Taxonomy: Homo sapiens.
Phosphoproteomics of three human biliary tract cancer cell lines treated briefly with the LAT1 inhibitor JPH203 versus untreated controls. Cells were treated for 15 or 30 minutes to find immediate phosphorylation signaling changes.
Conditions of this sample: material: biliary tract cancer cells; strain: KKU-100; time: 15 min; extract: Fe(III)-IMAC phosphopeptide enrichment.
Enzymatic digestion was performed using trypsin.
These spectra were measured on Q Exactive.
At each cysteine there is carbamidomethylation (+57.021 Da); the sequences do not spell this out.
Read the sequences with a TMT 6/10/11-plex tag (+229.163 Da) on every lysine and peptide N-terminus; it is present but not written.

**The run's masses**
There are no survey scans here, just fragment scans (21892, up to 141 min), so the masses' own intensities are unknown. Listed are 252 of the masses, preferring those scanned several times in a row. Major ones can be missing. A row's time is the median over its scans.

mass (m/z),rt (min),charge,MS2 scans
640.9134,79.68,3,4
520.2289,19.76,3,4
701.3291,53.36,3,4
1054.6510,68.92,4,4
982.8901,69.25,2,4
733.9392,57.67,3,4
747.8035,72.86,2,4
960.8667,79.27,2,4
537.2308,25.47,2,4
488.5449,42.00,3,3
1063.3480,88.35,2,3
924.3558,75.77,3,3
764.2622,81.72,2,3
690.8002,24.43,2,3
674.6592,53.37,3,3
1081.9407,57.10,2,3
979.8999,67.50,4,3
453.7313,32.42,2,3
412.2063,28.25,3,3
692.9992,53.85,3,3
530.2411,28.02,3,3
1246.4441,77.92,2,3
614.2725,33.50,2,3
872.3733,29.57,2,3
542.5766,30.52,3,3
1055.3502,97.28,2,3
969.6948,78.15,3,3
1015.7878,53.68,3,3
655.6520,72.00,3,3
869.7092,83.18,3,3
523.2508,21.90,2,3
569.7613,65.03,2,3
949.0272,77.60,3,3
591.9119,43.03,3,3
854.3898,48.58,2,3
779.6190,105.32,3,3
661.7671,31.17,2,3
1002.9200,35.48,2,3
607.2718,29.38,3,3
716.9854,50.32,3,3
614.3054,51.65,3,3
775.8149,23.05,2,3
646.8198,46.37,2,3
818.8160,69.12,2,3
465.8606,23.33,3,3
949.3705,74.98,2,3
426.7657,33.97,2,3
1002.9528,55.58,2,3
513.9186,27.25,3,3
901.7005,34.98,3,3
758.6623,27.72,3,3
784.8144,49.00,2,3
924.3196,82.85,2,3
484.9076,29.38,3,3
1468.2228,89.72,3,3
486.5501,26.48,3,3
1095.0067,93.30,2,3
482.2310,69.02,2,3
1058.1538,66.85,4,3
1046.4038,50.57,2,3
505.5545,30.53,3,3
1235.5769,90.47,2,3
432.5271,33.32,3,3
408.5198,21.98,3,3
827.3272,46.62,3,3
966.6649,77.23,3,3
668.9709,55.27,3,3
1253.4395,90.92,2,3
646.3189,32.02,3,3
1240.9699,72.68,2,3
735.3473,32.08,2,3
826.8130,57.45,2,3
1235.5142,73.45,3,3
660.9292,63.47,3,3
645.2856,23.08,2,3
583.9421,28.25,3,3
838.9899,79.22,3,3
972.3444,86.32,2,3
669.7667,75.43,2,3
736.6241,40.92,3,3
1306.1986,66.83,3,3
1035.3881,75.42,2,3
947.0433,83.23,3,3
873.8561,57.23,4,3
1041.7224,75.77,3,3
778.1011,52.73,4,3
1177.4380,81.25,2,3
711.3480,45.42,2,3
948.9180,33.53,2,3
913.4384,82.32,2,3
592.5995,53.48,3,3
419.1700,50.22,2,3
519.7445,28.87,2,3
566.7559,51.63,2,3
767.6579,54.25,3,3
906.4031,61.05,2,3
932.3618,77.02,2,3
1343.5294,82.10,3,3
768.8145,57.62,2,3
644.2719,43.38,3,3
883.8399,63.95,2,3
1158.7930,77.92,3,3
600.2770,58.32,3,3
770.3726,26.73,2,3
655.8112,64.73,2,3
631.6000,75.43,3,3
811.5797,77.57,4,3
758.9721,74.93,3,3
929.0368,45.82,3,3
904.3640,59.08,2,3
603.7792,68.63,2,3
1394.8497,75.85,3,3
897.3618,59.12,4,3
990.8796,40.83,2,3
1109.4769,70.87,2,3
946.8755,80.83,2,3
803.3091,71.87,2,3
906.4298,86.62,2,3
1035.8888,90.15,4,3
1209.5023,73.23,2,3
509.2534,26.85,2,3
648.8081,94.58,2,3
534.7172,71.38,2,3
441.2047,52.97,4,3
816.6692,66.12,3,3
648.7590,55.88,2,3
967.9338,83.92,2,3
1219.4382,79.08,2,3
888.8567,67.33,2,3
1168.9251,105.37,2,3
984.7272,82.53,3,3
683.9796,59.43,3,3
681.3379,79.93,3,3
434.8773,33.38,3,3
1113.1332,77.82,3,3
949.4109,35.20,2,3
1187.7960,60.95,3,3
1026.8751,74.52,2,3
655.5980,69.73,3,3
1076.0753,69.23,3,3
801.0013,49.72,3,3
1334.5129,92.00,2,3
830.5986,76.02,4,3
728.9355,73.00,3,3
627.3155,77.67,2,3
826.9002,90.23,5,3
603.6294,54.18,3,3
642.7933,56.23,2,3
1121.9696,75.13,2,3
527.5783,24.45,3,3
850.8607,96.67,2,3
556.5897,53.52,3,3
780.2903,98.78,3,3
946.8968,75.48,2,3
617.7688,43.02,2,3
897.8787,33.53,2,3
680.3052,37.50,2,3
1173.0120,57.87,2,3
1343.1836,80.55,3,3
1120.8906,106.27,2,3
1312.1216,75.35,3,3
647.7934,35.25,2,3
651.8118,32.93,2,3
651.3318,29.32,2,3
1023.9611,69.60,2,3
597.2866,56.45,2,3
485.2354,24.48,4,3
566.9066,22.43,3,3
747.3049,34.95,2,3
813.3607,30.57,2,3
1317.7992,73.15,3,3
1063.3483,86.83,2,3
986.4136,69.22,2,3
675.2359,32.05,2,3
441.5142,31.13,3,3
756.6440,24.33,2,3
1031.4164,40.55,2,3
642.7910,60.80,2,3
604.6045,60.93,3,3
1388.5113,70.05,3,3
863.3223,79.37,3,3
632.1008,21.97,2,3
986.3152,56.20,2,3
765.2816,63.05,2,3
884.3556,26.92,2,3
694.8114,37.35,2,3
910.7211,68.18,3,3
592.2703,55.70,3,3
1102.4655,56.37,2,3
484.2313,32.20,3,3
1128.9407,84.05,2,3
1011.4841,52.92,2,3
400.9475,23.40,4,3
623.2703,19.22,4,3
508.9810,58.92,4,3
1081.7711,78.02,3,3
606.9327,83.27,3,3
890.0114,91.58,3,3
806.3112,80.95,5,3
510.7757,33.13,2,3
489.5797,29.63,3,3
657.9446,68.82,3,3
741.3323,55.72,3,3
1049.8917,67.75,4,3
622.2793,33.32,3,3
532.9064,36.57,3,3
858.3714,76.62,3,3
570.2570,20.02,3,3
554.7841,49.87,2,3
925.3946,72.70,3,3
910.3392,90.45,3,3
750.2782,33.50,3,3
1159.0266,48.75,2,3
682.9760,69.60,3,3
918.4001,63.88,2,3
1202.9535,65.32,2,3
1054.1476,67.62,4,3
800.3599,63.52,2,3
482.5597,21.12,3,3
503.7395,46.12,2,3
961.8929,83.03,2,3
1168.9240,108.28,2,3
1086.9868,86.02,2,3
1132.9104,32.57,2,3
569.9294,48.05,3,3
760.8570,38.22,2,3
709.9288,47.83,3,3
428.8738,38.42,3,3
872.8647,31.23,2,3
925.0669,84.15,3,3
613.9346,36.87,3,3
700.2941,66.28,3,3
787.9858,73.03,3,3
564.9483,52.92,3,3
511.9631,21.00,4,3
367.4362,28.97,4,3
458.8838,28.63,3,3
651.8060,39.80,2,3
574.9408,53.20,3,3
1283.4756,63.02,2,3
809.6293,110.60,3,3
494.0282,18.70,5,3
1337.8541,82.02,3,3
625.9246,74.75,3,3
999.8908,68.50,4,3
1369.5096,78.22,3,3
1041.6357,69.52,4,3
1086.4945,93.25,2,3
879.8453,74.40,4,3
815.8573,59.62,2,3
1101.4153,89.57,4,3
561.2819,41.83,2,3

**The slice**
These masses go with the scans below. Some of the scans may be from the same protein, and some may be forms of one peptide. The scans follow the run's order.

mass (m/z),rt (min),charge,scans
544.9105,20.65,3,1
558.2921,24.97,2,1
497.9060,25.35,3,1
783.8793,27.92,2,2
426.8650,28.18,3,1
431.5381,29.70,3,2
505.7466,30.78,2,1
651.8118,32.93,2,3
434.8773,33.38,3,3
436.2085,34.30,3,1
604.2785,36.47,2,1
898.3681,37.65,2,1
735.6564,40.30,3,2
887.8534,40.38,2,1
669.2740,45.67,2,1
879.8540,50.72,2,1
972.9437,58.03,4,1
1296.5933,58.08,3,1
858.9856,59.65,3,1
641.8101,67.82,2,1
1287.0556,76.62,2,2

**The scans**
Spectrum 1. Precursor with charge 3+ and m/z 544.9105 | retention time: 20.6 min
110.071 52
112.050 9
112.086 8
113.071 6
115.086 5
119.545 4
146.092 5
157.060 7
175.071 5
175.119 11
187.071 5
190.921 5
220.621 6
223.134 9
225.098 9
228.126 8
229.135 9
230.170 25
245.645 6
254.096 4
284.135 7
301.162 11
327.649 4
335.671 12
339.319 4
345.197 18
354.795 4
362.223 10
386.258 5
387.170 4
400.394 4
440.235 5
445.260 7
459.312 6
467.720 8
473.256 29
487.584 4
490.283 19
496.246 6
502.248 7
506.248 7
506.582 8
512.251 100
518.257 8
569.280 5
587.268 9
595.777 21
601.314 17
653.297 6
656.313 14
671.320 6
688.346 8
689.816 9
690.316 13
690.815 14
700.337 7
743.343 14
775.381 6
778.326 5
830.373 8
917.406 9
Interpretation: DQQSSSSERGS[+79.9663]R, probability 45%; alternatively DQQSSSS[+79.9663]ERGSR, probability 30%; alternatively DQQSSS[+79.9663]SERGSR, probability 20%
From: Serine/arginine repetitive matrix protein 2 (SRRM2, Q9UQ35)
Fragment assignments (best match): 175.12 = y1 +R, 345.20 = b1 +D, 473.26 = b2 +Q, 601.31 = b3 +Q, 688.35 = b4 +S, 775.38 = b5 +S, 301.16 = y3-H3PO4, 229.14 = y4-H3PO4++, 467.72 = y9-H3PO4++, 595.78 = y11-H3PO4++, 671.32 = b4-NH3, 445.26 = a2, 512.25 = p-H3PO4+++, 112.09 = imm(R-NH3), 230.17 = tag ion

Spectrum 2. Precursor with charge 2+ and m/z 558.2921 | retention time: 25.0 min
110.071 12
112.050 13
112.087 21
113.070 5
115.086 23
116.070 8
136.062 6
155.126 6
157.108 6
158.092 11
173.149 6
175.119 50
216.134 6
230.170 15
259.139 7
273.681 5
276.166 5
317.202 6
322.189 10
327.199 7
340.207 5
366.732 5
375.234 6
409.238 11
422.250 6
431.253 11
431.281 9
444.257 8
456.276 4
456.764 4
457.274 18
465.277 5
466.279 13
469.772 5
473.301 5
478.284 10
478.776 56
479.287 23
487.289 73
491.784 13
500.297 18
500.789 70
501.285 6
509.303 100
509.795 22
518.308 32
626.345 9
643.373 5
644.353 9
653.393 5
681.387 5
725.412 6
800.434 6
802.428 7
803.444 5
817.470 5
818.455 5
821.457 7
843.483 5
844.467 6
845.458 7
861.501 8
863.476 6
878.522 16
Interpretation: SRTS[+79.9663]VTR, probability 95%
From: Serine/arginine repetitive matrix protein 2 (SRRM2, Q9UQ35)
Fragment assignments: 175.12 = y1 +R, 276.17 = y2 +T, 375.23 = y3 +V, 317.20 = b1 +S, 473.30 = b2 +R, 157.11 = y1-H2O, 158.09 = y1-NH3, 259.14 = y2-NH3, 444.26 = y4-H3PO4, 456.28 = b2-NH3, 643.37 = b4-H3PO4, 322.19 = b4-H3PO4++, 843.48 = b6-H3PO4, 422.25 = b6-H3PO4++, 509.30 = p-H3PO4++, 112.09 = imm(R-NH3), 230.17 = tag ion

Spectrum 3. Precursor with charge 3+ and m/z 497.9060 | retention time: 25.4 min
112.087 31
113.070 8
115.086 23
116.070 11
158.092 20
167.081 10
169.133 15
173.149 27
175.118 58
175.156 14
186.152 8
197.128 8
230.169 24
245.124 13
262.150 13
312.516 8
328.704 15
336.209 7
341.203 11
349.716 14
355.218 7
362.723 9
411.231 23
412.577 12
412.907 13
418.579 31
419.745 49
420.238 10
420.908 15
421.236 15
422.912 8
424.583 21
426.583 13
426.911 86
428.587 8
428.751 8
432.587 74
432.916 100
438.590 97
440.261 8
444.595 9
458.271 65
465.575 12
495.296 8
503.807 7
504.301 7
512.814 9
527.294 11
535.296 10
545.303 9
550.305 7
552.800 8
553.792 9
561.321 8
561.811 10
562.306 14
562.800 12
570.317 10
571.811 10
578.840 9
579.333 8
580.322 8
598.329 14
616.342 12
Interpretation: S[+79.9663]RSRAS[+79.9663]PVSR, probability 85%; alternatively SRS[+79.9663]RAS[+79.9663]PVSR, probability 10%
From: Serine/arginine repetitive matrix protein 2 (SRRM2, Q9UQ35)
Fragment assignments (best match): 175.12 = y1 +R, 262.15 = y2 +S, 458.27 = y4 +PV, 158.09 = y1-NH3, 245.12 = y2-NH3, 440.26 = y4-H2O, 527.29 = y5-H3PO4, 598.33 = y6-H3PO4, 421.24 = y8-H3PO4++, 349.72 = b4-H3PO4++, 112.09 = imm(R-NH3), 230.17 = tag ion

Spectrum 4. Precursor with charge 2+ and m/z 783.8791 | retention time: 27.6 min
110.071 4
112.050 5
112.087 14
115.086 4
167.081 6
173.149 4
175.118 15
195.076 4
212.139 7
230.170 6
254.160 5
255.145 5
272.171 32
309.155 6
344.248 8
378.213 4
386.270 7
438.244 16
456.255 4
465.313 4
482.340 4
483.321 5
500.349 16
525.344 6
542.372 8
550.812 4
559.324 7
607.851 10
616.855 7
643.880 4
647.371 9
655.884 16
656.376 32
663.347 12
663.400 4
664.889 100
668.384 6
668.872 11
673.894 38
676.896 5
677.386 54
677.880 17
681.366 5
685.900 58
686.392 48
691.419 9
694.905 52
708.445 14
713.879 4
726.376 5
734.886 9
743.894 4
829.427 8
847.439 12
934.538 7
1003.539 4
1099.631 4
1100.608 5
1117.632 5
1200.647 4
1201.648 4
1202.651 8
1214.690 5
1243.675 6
Interpretation: RRPS[+79.9663]PQPS[+79.9663]PR, probability 99%
From: Serine/arginine repetitive matrix protein 2 (SRRM2, Q9UQ35)
Fragment assignments: 175.12 = y1 +R, 272.17 = y2 +P, 386.27 = b1 +R, 542.37 = b2 +R, 254.16 = y2-H2O, 255.15 = y2-NH3, 438.24 = y4-H3PO4, 663.35 = y6-H3PO4, 525.34 = b2-NH3, 708.45 = b4-H3PO4, 734.89 = p-H3PO4++, 112.09 = imm(R-NH3), 230.17 = tag ion

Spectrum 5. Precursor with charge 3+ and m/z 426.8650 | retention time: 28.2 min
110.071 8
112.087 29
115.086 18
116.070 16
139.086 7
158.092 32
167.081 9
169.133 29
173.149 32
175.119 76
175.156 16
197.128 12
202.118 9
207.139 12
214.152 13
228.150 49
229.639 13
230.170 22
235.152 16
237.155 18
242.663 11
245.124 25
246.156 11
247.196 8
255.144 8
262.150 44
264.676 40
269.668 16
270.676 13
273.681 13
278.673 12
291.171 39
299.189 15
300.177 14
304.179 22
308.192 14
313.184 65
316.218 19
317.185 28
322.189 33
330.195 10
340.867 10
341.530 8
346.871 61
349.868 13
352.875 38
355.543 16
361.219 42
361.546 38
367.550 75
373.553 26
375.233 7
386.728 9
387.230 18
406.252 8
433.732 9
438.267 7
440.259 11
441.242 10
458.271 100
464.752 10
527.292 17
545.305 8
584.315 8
Interpretation: S[+79.9663]RTS[+79.9663]PVSR, probability 85%; alternatively S[+79.9663]RT[+79.9663]SPVSR, probability 5%; alternatively SRT[+79.9663]S[+79.9663]PVSR, probability 5%
From: Serine/arginine repetitive matrix protein 2 (SRRM2, Q9UQ35)
Fragment assignments (best match): 175.12 = y1 +R, 262.15 = y2 +S, 361.22 = y3 +V, 458.27 = y4 +P, 229.64 = y4++, 158.09 = y1-NH3, 245.12 = y2-NH3, 440.26 = y4-H2O, 441.24 = y4-NH3, 527.29 = y5-H3PO4, 228.15 = b2-H3PO4++, 278.67 = b3-H3PO4++, 112.09 = imm(R-NH3), 230.17 = tag ion

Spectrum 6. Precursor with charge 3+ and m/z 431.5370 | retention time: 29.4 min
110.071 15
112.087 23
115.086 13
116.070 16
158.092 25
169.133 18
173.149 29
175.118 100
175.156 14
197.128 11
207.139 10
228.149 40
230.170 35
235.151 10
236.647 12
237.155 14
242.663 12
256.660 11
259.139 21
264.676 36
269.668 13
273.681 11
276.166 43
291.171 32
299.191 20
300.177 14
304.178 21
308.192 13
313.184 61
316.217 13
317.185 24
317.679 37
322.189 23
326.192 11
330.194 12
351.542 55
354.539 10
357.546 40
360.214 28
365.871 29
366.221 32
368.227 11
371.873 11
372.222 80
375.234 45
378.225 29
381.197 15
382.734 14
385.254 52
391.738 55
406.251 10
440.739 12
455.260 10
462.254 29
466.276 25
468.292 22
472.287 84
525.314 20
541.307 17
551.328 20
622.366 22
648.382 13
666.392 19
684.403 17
Interpretation: S[+79.9663]RTS[+79.9663]PVTR, probability 95%
From: Serine/arginine repetitive matrix protein 2 (SRRM2, Q9UQ35)
Fragment assignments: 175.12 = y1 +R, 276.17 = y2 +T, 375.23 = y3 +V, 472.29 = y4 +P, 236.65 = y4++, 158.09 = y1-NH3, 259.14 = y2-NH3, 455.26 = y4-NH3, 541.31 = y5-H3PO4, 228.15 = b2-H3PO4++, 112.09 = imm(R-NH3), 230.17 = tag ion

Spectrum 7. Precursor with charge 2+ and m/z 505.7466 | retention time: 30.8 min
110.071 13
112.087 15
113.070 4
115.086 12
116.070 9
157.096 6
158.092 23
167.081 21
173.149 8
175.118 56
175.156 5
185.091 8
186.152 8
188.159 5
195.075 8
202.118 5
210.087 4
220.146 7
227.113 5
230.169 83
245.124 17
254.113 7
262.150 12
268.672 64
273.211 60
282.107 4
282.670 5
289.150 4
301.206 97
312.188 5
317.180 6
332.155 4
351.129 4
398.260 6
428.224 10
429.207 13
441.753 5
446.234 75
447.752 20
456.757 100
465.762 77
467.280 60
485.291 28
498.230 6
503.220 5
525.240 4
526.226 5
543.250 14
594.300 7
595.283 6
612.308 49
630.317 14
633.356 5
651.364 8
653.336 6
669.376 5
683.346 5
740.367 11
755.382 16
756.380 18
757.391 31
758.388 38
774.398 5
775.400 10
Interpretation: APS[+79.9663]PSSR, probability 99%
From: Serine/arginine repetitive matrix protein 2 (SRRM2, Q9UQ35)
Fragment assignments: 175.12 = y1 +R, 262.15 = y2 +S, 446.23 = y4 +PS, 301.21 = b1 +A, 398.26 = b2 +P, 158.09 = y1-NH3, 245.12 = y2-NH3, 332.16 = y3-NH3, 428.22 = y4-H2O, 429.21 = y4-NH3, 612.31 = y6-H3PO4, 467.28 = b3-H3PO4, 651.36 = b5-H3PO4, 273.21 = a1, 456.76 = p-H3PO4++, 157.10 = internal PS-CO, 167.08 = internal PS-H2O, 185.09 = internal PS, 112.09 = imm(R-NH3), 230.17 = tag ion

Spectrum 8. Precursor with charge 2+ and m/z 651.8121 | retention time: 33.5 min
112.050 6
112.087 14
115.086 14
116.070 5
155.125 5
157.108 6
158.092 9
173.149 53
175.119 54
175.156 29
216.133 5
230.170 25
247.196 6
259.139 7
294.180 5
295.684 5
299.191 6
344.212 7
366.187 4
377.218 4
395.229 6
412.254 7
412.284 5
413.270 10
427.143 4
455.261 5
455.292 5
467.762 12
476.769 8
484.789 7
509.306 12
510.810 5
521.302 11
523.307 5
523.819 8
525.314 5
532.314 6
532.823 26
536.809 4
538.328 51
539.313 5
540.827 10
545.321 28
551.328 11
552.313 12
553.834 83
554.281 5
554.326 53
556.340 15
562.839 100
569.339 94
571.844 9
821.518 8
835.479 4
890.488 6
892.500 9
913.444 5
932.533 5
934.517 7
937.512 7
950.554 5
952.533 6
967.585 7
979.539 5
Interpretation: S[+79.9663]RT[+79.9663]PPVTR, probability 90%
From: Serine/arginine repetitive matrix protein 2 (SRRM2, Q9UQ35)
Fragment assignments: 175.12 = y1 +R, 569.34 = y5, 157.11 = y1-H2O, 158.09 = y1-NH3, 259.14 = y2-NH3, 455.26 = y4-NH3, 551.33 = y5-H2O, 552.31 = y5-NH3, 455.29 = b2-H3PO4, 294.18 = internal PPV, 395.23 = internal PPVT, 112.09 = imm(R-NH3), 230.17 = tag ion

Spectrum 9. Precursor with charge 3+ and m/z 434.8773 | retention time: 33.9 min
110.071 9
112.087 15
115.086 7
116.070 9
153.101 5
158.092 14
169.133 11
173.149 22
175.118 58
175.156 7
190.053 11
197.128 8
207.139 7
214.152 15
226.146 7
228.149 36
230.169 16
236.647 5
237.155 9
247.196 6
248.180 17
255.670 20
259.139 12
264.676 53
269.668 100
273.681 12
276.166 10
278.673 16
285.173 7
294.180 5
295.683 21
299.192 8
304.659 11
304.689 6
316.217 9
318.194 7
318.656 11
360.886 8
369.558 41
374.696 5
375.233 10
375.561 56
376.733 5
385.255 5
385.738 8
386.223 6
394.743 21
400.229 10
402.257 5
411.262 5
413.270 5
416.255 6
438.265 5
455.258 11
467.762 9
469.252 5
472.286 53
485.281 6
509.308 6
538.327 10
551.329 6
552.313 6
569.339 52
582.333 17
Interpretation: S[+79.9663]RT[+79.9663]PPVTR, probability 99%
From: Serine/arginine repetitive matrix protein 2 (SRRM2, Q9UQ35)
Fragment assignments: 175.12 = y1 +R, 276.17 = y2 +T, 375.23 = y3 +V, 472.29 = y4 +P, 236.65 = y4++, 569.34 = y5 +P, 285.17 = y5++, 158.09 = y1-NH3, 259.14 = y2-NH3, 455.26 = y4-NH3, 551.33 = y5-H2O, 552.31 = y5-NH3, 228.15 = b2-H3PO4++, 318.66 = b3-H3PO4++, 294.18 = internal PPV, 112.09 = imm(R-NH3), 230.17 = tag ion

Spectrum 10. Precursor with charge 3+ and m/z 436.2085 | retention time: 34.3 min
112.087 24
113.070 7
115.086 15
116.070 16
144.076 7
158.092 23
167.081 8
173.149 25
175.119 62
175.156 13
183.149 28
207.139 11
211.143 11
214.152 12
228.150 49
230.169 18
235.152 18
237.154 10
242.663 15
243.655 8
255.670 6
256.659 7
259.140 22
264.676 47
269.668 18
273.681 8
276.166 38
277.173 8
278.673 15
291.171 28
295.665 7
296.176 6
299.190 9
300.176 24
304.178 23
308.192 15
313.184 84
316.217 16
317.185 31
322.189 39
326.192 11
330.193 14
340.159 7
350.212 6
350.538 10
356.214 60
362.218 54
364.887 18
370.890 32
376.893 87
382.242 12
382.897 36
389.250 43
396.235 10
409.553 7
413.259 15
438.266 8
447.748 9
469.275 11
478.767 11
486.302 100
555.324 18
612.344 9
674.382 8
Interpretation: S[+79.9663]RTS[+79.9663]PITR, probability 90%; alternatively SRT[+79.9663]S[+79.9663]PITR, probability 10%
From: Serine/arginine repetitive matrix protein 2 (SRRM2, Q9UQ35)
Fragment assignments (best match): 175.12 = y1 +R, 276.17 = y2 +T, 389.25 = y3 +I, 486.30 = y4 +P, 243.66 = y4++, 158.09 = y1-NH3, 259.14 = y2-NH3, 469.28 = y4-NH3, 555.32 = y5-H3PO4, 228.15 = b2-H3PO4++, 278.67 = b3-H3PO4++, 112.09 = imm(R-NH3), 230.17 = tag ion

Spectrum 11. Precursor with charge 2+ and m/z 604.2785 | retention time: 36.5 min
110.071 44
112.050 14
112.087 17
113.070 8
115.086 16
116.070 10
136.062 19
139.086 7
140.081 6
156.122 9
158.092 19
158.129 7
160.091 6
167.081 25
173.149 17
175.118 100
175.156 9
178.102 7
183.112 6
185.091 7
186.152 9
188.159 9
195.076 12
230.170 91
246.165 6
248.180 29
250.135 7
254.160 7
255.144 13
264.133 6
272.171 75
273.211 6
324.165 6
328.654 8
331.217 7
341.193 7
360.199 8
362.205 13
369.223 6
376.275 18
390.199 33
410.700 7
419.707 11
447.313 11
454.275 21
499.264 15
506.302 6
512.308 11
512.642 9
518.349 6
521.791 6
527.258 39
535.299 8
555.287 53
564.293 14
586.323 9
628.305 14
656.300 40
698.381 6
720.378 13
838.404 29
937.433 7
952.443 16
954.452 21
Interpretation: CHELS[+79.9663]PR, probability 99%
From: Testin (TES, Q9UGI8)
Fragment assignments: 175.12 = y1 +R, 272.17 = y2 +P, 390.20 = b1 +C, 527.26 = b2 +H, 656.30 = b3 +E, 158.09 = y1-NH3, 254.16 = y2-H2O, 255.14 = y2-NH3, 341.19 = y3-H3PO4, 454.28 = y4-H3PO4, 720.38 = y6-H3PO4, 838.40 = b5-H3PO4, 419.71 = b5-H3PO4++, 362.21 = a1, 499.26 = a2, 628.31 = a3, 555.29 = p-H3PO4++, 110.07 = imm(H), 112.09 = imm(R-NH3), 230.17 = tag ion

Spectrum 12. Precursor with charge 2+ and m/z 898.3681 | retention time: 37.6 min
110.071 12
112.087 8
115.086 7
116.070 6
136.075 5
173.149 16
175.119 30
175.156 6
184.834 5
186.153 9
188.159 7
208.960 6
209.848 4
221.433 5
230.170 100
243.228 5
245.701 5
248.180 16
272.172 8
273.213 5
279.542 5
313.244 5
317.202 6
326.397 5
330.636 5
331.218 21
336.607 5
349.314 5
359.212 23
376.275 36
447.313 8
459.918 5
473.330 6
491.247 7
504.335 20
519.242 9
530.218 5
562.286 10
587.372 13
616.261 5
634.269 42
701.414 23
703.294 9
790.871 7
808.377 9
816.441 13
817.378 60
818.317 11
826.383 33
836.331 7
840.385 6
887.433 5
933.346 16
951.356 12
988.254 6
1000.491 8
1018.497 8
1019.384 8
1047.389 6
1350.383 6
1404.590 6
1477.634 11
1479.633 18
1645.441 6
Interpretation: ECDS[+79.9663]DDNM[+15.9949]GAK, probability 99%
From: E3 SUMO-protein ligase ZNF451 (ZNF451, Q9Y4E5)
Fragment assignments: 376.28 = y1 +K, 447.31 = y2 +A, 504.34 = y3 +G, 359.21 = b1 +E, 519.24 = b2 +C, 634.27 = b3 +D, 587.37 = y4-CH4SO, 701.41 = y5-CH4SO, 816.44 = y6-CH4SO, 616.26 = b3-H2O, 703.29 = b4-H3PO4, 818.32 = b5-H3PO4, 933.35 = b6-H3PO4, 1047.39 = b7-H3PO4, 331.22 = a1, 491.25 = a2, 230.17 = tag ion

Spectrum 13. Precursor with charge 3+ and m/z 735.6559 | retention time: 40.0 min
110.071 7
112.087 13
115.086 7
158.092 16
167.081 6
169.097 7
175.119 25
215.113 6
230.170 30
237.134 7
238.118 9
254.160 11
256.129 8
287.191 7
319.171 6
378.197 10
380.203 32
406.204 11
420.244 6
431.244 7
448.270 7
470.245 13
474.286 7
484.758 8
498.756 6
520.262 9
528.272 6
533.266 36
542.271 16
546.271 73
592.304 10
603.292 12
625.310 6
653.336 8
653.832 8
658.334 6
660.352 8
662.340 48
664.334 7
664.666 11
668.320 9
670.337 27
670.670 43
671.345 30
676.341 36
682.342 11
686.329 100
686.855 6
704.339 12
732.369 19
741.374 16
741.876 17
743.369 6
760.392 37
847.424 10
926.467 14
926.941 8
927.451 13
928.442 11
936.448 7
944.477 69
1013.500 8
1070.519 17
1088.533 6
Interpretation: GGSDGT[+79.9663]PRGS[+79.9663]PSPASVSSGR, probability 98%
From: Serine/threonine-protein kinase A-Raf (ARAF, P10398)
Fragment assignments: 175.12 = y1 +R, 319.17 = y3 +SG, 406.20 = y4 +S, 592.30 = y6 +SV, 760.39 = y8 +PA, 847.42 = y9 +S, 944.48 = y10 +P, 287.19 = b1 +G, 431.24 = b3 +GS, 546.27 = b4 +D, 603.29 = b5 +G, 158.09 = y1-NH3, 215.11 = y2-NH3, 743.37 = y8-NH3, 926.47 = y10-H2O, 927.45 = y10-NH3, 1013.50 = y11-H3PO4, 1070.52 = y12-H3PO4, 662.34 = y14-H3PO4++, 686.33 = b6-H3PO4, 470.25 = b8-H3PO4++, 498.76 = b9-H3PO4++, 169.10 = internal PA, 238.12 = internal SPA-H2O, 254.16 = internal PR, 256.13 = internal SPA, 112.09 = imm(R-NH3), 230.17 = tag ion

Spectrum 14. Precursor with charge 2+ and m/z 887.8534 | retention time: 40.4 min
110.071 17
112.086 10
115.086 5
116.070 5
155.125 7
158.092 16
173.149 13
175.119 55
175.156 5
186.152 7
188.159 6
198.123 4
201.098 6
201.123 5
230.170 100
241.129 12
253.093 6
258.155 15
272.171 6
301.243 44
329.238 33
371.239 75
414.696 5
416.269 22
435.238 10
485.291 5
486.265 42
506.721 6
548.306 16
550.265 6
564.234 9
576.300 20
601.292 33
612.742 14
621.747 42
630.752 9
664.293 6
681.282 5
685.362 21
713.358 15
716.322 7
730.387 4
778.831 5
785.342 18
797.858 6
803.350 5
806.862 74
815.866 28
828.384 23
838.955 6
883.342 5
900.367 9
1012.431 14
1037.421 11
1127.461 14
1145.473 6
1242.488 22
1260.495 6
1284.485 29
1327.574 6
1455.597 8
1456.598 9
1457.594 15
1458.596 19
Interpretation: VSCHDS[+79.9663]DDDIM[+15.9949]R, probability 99%
From: Nucleolar protein 8 (NOL8, Q76FK4)
Fragment assignments: 175.12 = y1 +R, 435.24 = y3 +IM[+15.9949], 550.27 = y4 +D, 329.24 = b1 +V, 416.27 = b2 +S, 576.30 = b3 +C, 713.36 = b4 +H, 828.38 = b5 +D, 158.09 = y1-NH3, 258.16 = y2-CH4SO, 371.24 = y3-CH4SO, 486.27 = y4-CH4SO, 601.29 = y5-CH4SO, 716.32 = y6-CH4SO, 1012.43 = b7-H3PO4, 506.72 = b7-H3PO4++, 1127.46 = b8-H3PO4, 564.23 = b8-H3PO4++, 1242.49 = b9-H3PO4, 621.75 = b9-H3PO4++, 301.24 = a1, 548.31 = a3, 685.36 = a4, 110.07 = imm(H), 112.09 = imm(R-NH3), 230.17 = tag ion

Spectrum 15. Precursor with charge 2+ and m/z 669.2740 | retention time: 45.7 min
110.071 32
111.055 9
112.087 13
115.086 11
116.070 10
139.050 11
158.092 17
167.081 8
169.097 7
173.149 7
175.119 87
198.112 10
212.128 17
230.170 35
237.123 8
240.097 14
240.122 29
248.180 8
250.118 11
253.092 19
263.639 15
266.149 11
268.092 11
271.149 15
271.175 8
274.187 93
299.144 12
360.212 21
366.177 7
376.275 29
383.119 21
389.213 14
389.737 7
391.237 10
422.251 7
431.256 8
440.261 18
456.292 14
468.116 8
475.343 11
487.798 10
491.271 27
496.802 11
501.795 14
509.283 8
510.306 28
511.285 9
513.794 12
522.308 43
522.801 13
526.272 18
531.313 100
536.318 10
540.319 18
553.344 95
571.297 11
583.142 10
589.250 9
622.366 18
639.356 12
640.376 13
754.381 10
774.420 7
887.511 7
Interpretation: unidentified

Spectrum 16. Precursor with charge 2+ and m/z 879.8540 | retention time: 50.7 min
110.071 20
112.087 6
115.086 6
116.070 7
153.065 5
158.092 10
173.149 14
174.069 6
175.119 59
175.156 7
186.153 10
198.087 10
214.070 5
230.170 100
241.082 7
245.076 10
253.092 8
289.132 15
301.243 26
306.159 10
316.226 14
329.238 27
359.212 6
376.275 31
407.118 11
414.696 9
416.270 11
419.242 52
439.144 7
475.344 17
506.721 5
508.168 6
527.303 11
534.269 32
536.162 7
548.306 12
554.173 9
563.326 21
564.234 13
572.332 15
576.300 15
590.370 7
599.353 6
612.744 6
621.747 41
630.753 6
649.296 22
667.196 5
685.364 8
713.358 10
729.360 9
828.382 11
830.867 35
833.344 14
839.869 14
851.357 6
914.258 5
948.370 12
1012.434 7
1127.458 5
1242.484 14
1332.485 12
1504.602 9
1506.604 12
Relative to scan 14, this peptide measures about 16.00 Da lighter. Recurring here: scan 14's b1, b2, b3, b4, b5 and y1. Moved by the same mass: scan 14's y3 to 419.24, y4 to 534.27.
Interpretation: VSCHDS[+79.9663]DDDIMR, probability 99%
From: Nucleolar protein 8 (NOL8, Q76FK4)
Fragment assignments: 175.12 = y1 +R, 306.16 = y2 +M, 419.24 = y3 +I, 534.27 = y4 +D, 649.30 = y5 +D, 329.24 = b1 +V, 416.27 = b2 +S, 576.30 = b3 +C, 713.36 = b4 +H, 828.38 = b5 +D, 158.09 = y1-NH3, 289.13 = y2-NH3, 833.34 = y7-H3PO4, 948.37 = y8-H3PO4, 1332.49 = y11-H3PO4, 1012.43 = b7-H3PO4, 506.72 = b7-H3PO4++, 1127.46 = b8-H3PO4, 564.23 = b8-H3PO4++, 1242.48 = b9-H3PO4, 621.75 = b9-H3PO4++, 301.24 = a1, 548.31 = a3, 685.36 = a4, 830.87 = p-H3PO4++, 253.09 = internal HD, 110.07 = imm(H), 112.09 = imm(R-NH3), 230.17 = tag ion

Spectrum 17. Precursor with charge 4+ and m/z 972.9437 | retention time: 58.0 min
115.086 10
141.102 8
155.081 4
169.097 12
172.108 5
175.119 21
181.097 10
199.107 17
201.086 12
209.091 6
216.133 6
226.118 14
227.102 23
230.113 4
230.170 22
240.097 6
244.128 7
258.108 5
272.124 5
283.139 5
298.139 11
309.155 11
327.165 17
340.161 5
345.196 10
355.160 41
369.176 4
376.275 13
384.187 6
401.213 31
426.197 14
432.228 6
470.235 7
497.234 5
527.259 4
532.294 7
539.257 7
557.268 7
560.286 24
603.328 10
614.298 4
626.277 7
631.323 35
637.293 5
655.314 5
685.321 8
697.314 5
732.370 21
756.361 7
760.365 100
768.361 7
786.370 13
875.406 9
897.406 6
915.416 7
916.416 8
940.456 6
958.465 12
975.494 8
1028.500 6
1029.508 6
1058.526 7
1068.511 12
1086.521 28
Interpretation: DSQAEPTQPEQAAEAPAEGGPQTNQLETGASS[+79.9663]PER via the M+1 peak, probability 85%
From: Zinc finger and BTB domain-containing protein 20 (ZBTB20, Q9HC78)
Fragment assignments: 175.12 = y1 +R, 401.21 = y3 +PE, 345.20 = b1 +D, 432.23 = b2 +S, 560.29 = b3 +Q, 631.32 = b4 +A, 760.37 = b5 +E, 958.47 = b7 +PT, 1086.52 = b8 +Q, 384.19 = y3-NH3, 470.24 = y4-H3PO4, 557.27 = y5-H3PO4, 685.32 = y7-H3PO4, 786.37 = y8-H3PO4, 915.42 = y9-H3PO4, 1028.50 = y10-H3PO4, 614.30 = b4-NH3, 940.46 = b7-H2O, 1068.51 = b8-H2O, 532.29 = a3, 603.33 = a4, 732.37 = a5, 1058.53 = a8, 141.10 = internal AP-CO, 155.08 = internal GP, 169.10 = internal AP, 181.10 = internal PT-H2O, 199.11 = internal PT, 201.09 = internal AE, 209.09 = internal EP-H2O, 226.12 = internal QP, 227.10 = internal EP, 230.11 = internal TQ, 240.10 = internal EQ-H2O, 258.11 = internal EQ, 272.12 = internal AAE, 283.14 = internal GPQ, 298.14 = internal AEP, 309.16 = internal PTQ-H2O, 327.17 = internal PTQ, 340.16 = internal GGPQ, 355.16 = internal QPE, 369.18 = internal AEAP, 426.20 = internal QAEP, 497.23 = internal PEQAA, 626.28 = internal PEQAAE, 230.17 = tag ion, 916.42 = y9-H3PO4 iso1, 1029.51 = y10-H3PO4 iso1

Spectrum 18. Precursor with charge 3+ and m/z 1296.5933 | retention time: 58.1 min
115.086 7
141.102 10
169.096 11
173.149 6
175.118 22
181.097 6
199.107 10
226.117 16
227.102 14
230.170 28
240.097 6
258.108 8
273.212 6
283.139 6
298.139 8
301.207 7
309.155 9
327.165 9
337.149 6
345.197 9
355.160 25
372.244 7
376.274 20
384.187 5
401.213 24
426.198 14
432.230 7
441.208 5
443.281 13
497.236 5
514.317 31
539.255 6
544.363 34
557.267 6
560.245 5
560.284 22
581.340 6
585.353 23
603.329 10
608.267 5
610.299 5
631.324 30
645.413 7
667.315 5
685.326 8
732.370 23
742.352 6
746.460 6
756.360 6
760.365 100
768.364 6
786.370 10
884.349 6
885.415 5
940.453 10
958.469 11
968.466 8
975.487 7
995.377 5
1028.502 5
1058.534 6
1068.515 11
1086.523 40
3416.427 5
Interpretation: DSQAEPTQPEQAAEAPAEGGPQTNQLETGASS[+79.9663]PER, probability 75%; alternatively DSQAEPTQPEQAAEAPAEGGPQTNQLETGAS[+79.9663]SPER, probability 15%
From: Zinc finger and BTB domain-containing protein 20 (ZBTB20, Q9HC78)
Fragment assignments (best match): 175.12 = y1 +R, 401.21 = y3 +PE, 884.35 = y8, 345.20 = b1 +D, 432.23 = b2 +S, 560.28 = b3 +Q, 631.32 = b4 +A, 760.37 = b5 +E, 958.47 = b7 +PT, 1086.52 = b8 +Q, 384.19 = y3-NH3, 557.27 = y5-H3PO4, 685.33 = y7-H3PO4, 786.37 = y8-H3PO4, 995.38 = y9-H2O, 1028.50 = y10-H3PO4, 742.35 = b5-H2O, 940.45 = b7-H2O, 1068.52 = b8-H2O, 603.33 = a4, 732.37 = a5, 1058.53 = a8, 141.10 = internal AP-CO, 169.10 = internal AP, 181.10 = internal PT-H2O, 199.11 = internal PT, 226.12 = internal QP, 227.10 = internal EP, 240.10 = internal EQ-H2O, 258.11 = internal EQ, 283.14 = internal GPQ, 298.14 = internal AEP, 309.16 = internal PTQ-H2O, 327.17 = internal PTQ, 337.15 = internal QPE-H2O, 355.16 = internal QPE, 426.20 = internal QAEP, 441.21 = internal PQTN, 497.24 = internal PEQAA, 230.17 = tag ion

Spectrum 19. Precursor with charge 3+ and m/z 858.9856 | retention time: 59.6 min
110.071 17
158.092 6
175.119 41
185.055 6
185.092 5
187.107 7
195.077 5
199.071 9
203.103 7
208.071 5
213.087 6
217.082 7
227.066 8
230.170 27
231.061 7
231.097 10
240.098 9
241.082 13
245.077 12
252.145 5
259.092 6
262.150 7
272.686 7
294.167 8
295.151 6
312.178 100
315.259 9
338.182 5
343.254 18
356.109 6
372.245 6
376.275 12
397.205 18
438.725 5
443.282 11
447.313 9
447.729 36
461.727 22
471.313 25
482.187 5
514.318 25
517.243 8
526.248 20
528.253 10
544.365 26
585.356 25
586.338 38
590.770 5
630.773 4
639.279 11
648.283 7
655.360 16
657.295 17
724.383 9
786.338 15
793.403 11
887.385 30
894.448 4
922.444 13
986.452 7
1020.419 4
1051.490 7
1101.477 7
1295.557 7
Interpretation: LQDS[+79.9663]S[+79.9663]S[+79.9663]EEEDVTEETDHR, probability 95%
From: Nucleolar protein 8 (NOL8, Q76FK4)
Fragment assignments: 175.12 = y1 +R, 312.18 = y2 +H, 528.25 = y4 +TD, 657.30 = y5 +E, 786.34 = y6 +E, 887.39 = y7 +T, 986.45 = y8 +V, 1101.48 = y9 +D, 343.25 = b1 +L, 471.31 = b2 +Q, 586.34 = b3 +D, 158.09 = y1-NH3, 294.17 = y2-H2O, 295.15 = y2-NH3, 639.28 = y5-H2O, 655.36 = b4-H3PO4, 315.26 = a1, 199.07 = internal TD-H2O, 203.10 = internal TE-CO, 213.09 = internal TE-H2O, 217.08 = internal TD, 227.07 = internal ED-H2O, 231.10 = internal TE, 241.08 = internal EE-H2O, 245.08 = internal ED, 259.09 = internal EE, 110.07 = imm(H), 230.17 = tag ion

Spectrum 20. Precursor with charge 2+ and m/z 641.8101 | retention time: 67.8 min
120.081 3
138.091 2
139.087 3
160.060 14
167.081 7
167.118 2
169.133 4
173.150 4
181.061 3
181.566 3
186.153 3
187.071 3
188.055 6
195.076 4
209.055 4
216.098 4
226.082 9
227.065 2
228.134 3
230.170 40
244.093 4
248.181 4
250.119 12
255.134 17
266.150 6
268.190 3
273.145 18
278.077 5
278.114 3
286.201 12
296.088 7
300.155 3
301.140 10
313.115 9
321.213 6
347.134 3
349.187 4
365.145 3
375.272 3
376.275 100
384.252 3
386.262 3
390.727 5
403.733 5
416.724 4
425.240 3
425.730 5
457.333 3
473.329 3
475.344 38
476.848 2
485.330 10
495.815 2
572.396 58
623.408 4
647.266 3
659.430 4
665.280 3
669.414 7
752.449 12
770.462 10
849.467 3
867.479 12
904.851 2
Interpretation: unassigned

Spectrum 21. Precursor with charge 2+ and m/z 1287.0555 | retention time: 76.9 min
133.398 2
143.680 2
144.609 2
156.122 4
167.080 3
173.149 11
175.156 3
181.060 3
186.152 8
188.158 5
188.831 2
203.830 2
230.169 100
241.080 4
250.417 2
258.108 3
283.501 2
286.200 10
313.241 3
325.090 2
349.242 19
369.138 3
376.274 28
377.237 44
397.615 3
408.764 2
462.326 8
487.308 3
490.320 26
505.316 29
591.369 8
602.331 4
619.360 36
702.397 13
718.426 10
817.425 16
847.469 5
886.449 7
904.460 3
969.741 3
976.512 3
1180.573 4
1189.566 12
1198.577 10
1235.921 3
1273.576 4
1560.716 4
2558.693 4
Interpretation: FLET[+79.9663]DS[+79.9663]EEEQEEVNEK, probability 99%
From: Nucleolar protein 8 (NOL8, Q76FK4)
Fragment assignments: 376.27 = y1 +K, 505.32 = y2 +E, 718.43 = y4 +VN, 847.47 = y5 +E, 976.51 = y6 +E, 377.24 = b1 +F, 490.32 = b2 +L, 619.36 = b3 +E, 487.31 = y2-H2O, 602.33 = y3-NH3, 1560.72 = y11-H3PO4, 702.40 = b4-H3PO4, 817.43 = b5-H3PO4, 349.24 = a1, 462.33 = a2, 591.37 = a3, 258.11 = internal EQ, 230.17 = tag ion

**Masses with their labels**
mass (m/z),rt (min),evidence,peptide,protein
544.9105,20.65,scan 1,DQQSSSSERGS[+79.9663]R (site uncertain),SRRM2
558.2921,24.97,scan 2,SRTS[+79.9663]VTR,SRRM2
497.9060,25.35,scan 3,S[+79.9663]RSRAS[+79.9663]PVSR (site uncertain),SRRM2
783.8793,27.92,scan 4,RRPS[+79.9663]PQPS[+79.9663]PR,SRRM2
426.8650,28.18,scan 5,S[+79.9663]RTS[+79.9663]PVSR (site uncertain),SRRM2
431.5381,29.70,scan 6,S[+79.9663]RTS[+79.9663]PVTR,SRRM2
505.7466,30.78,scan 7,APS[+79.9663]PSSR,SRRM2
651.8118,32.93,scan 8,S[+79.9663]RT[+79.9663]PPVTR,SRRM2
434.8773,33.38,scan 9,S[+79.9663]RT[+79.9663]PPVTR,SRRM2
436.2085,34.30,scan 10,S[+79.9663]RTS[+79.9663]PITR (site uncertain),SRRM2
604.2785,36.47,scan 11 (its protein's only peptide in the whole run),CHELS[+79.9663]PR,TES (rests on one peptide)
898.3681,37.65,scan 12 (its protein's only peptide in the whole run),ECDS[+79.9663]DDNM[+15.9949]GAK,ZNF451 (rests on one peptide)
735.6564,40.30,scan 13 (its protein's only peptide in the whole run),GGSDGT[+79.9663]PRGS[+79.9663]PSPASVSSGR,ARAF (rests on one peptide)
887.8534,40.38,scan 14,VSCHDS[+79.9663]DDDIM[+15.9949]R,NOL8
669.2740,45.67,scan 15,not assigned,-
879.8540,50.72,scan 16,VSCHDS[+79.9663]DDDIMR,NOL8
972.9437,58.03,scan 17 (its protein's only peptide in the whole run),DSQAEPTQPEQAAEAPAEGGPQTNQLETGASS[+79.9663]PER via the M+1 peak,ZBTB20 (rests on one peptide)
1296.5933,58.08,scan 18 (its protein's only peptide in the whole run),DSQAEPTQPEQAAEAPAEGGPQTNQLETGASS[+79.9663]PER (site uncertain),ZBTB20 (rests on one peptide)
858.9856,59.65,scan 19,LQDS[+79.9663]S[+79.9663]S[+79.9663]EEEDVTEETDHR,NOL8
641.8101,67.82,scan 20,not assigned,-
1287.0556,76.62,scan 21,FLET[+79.9663]DS[+79.9663]EEEQEEVNEK,NOL8

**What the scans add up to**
- Scans 1, 2, 3, 4, 5, 6, 7, 8, 9 and 10: 9 peptides of Serine/arginine repetitive matrix protein 2 (SRRM2, Q9UQ35). These scans cover residues 1890-1897, 1902-1908, 1911-1920, 1925-1932, 1972-1979, 1984-1991, 2424-2430 and 2699-2720 of its 2752 residues.
- Scans 14, 16, 19 and 21: 3 peptides of Nucleolar protein 8 (NOL8, Q76FK4). These scans cover residues 360-371, 885-900 and 1079-1096 of its 1167 residues.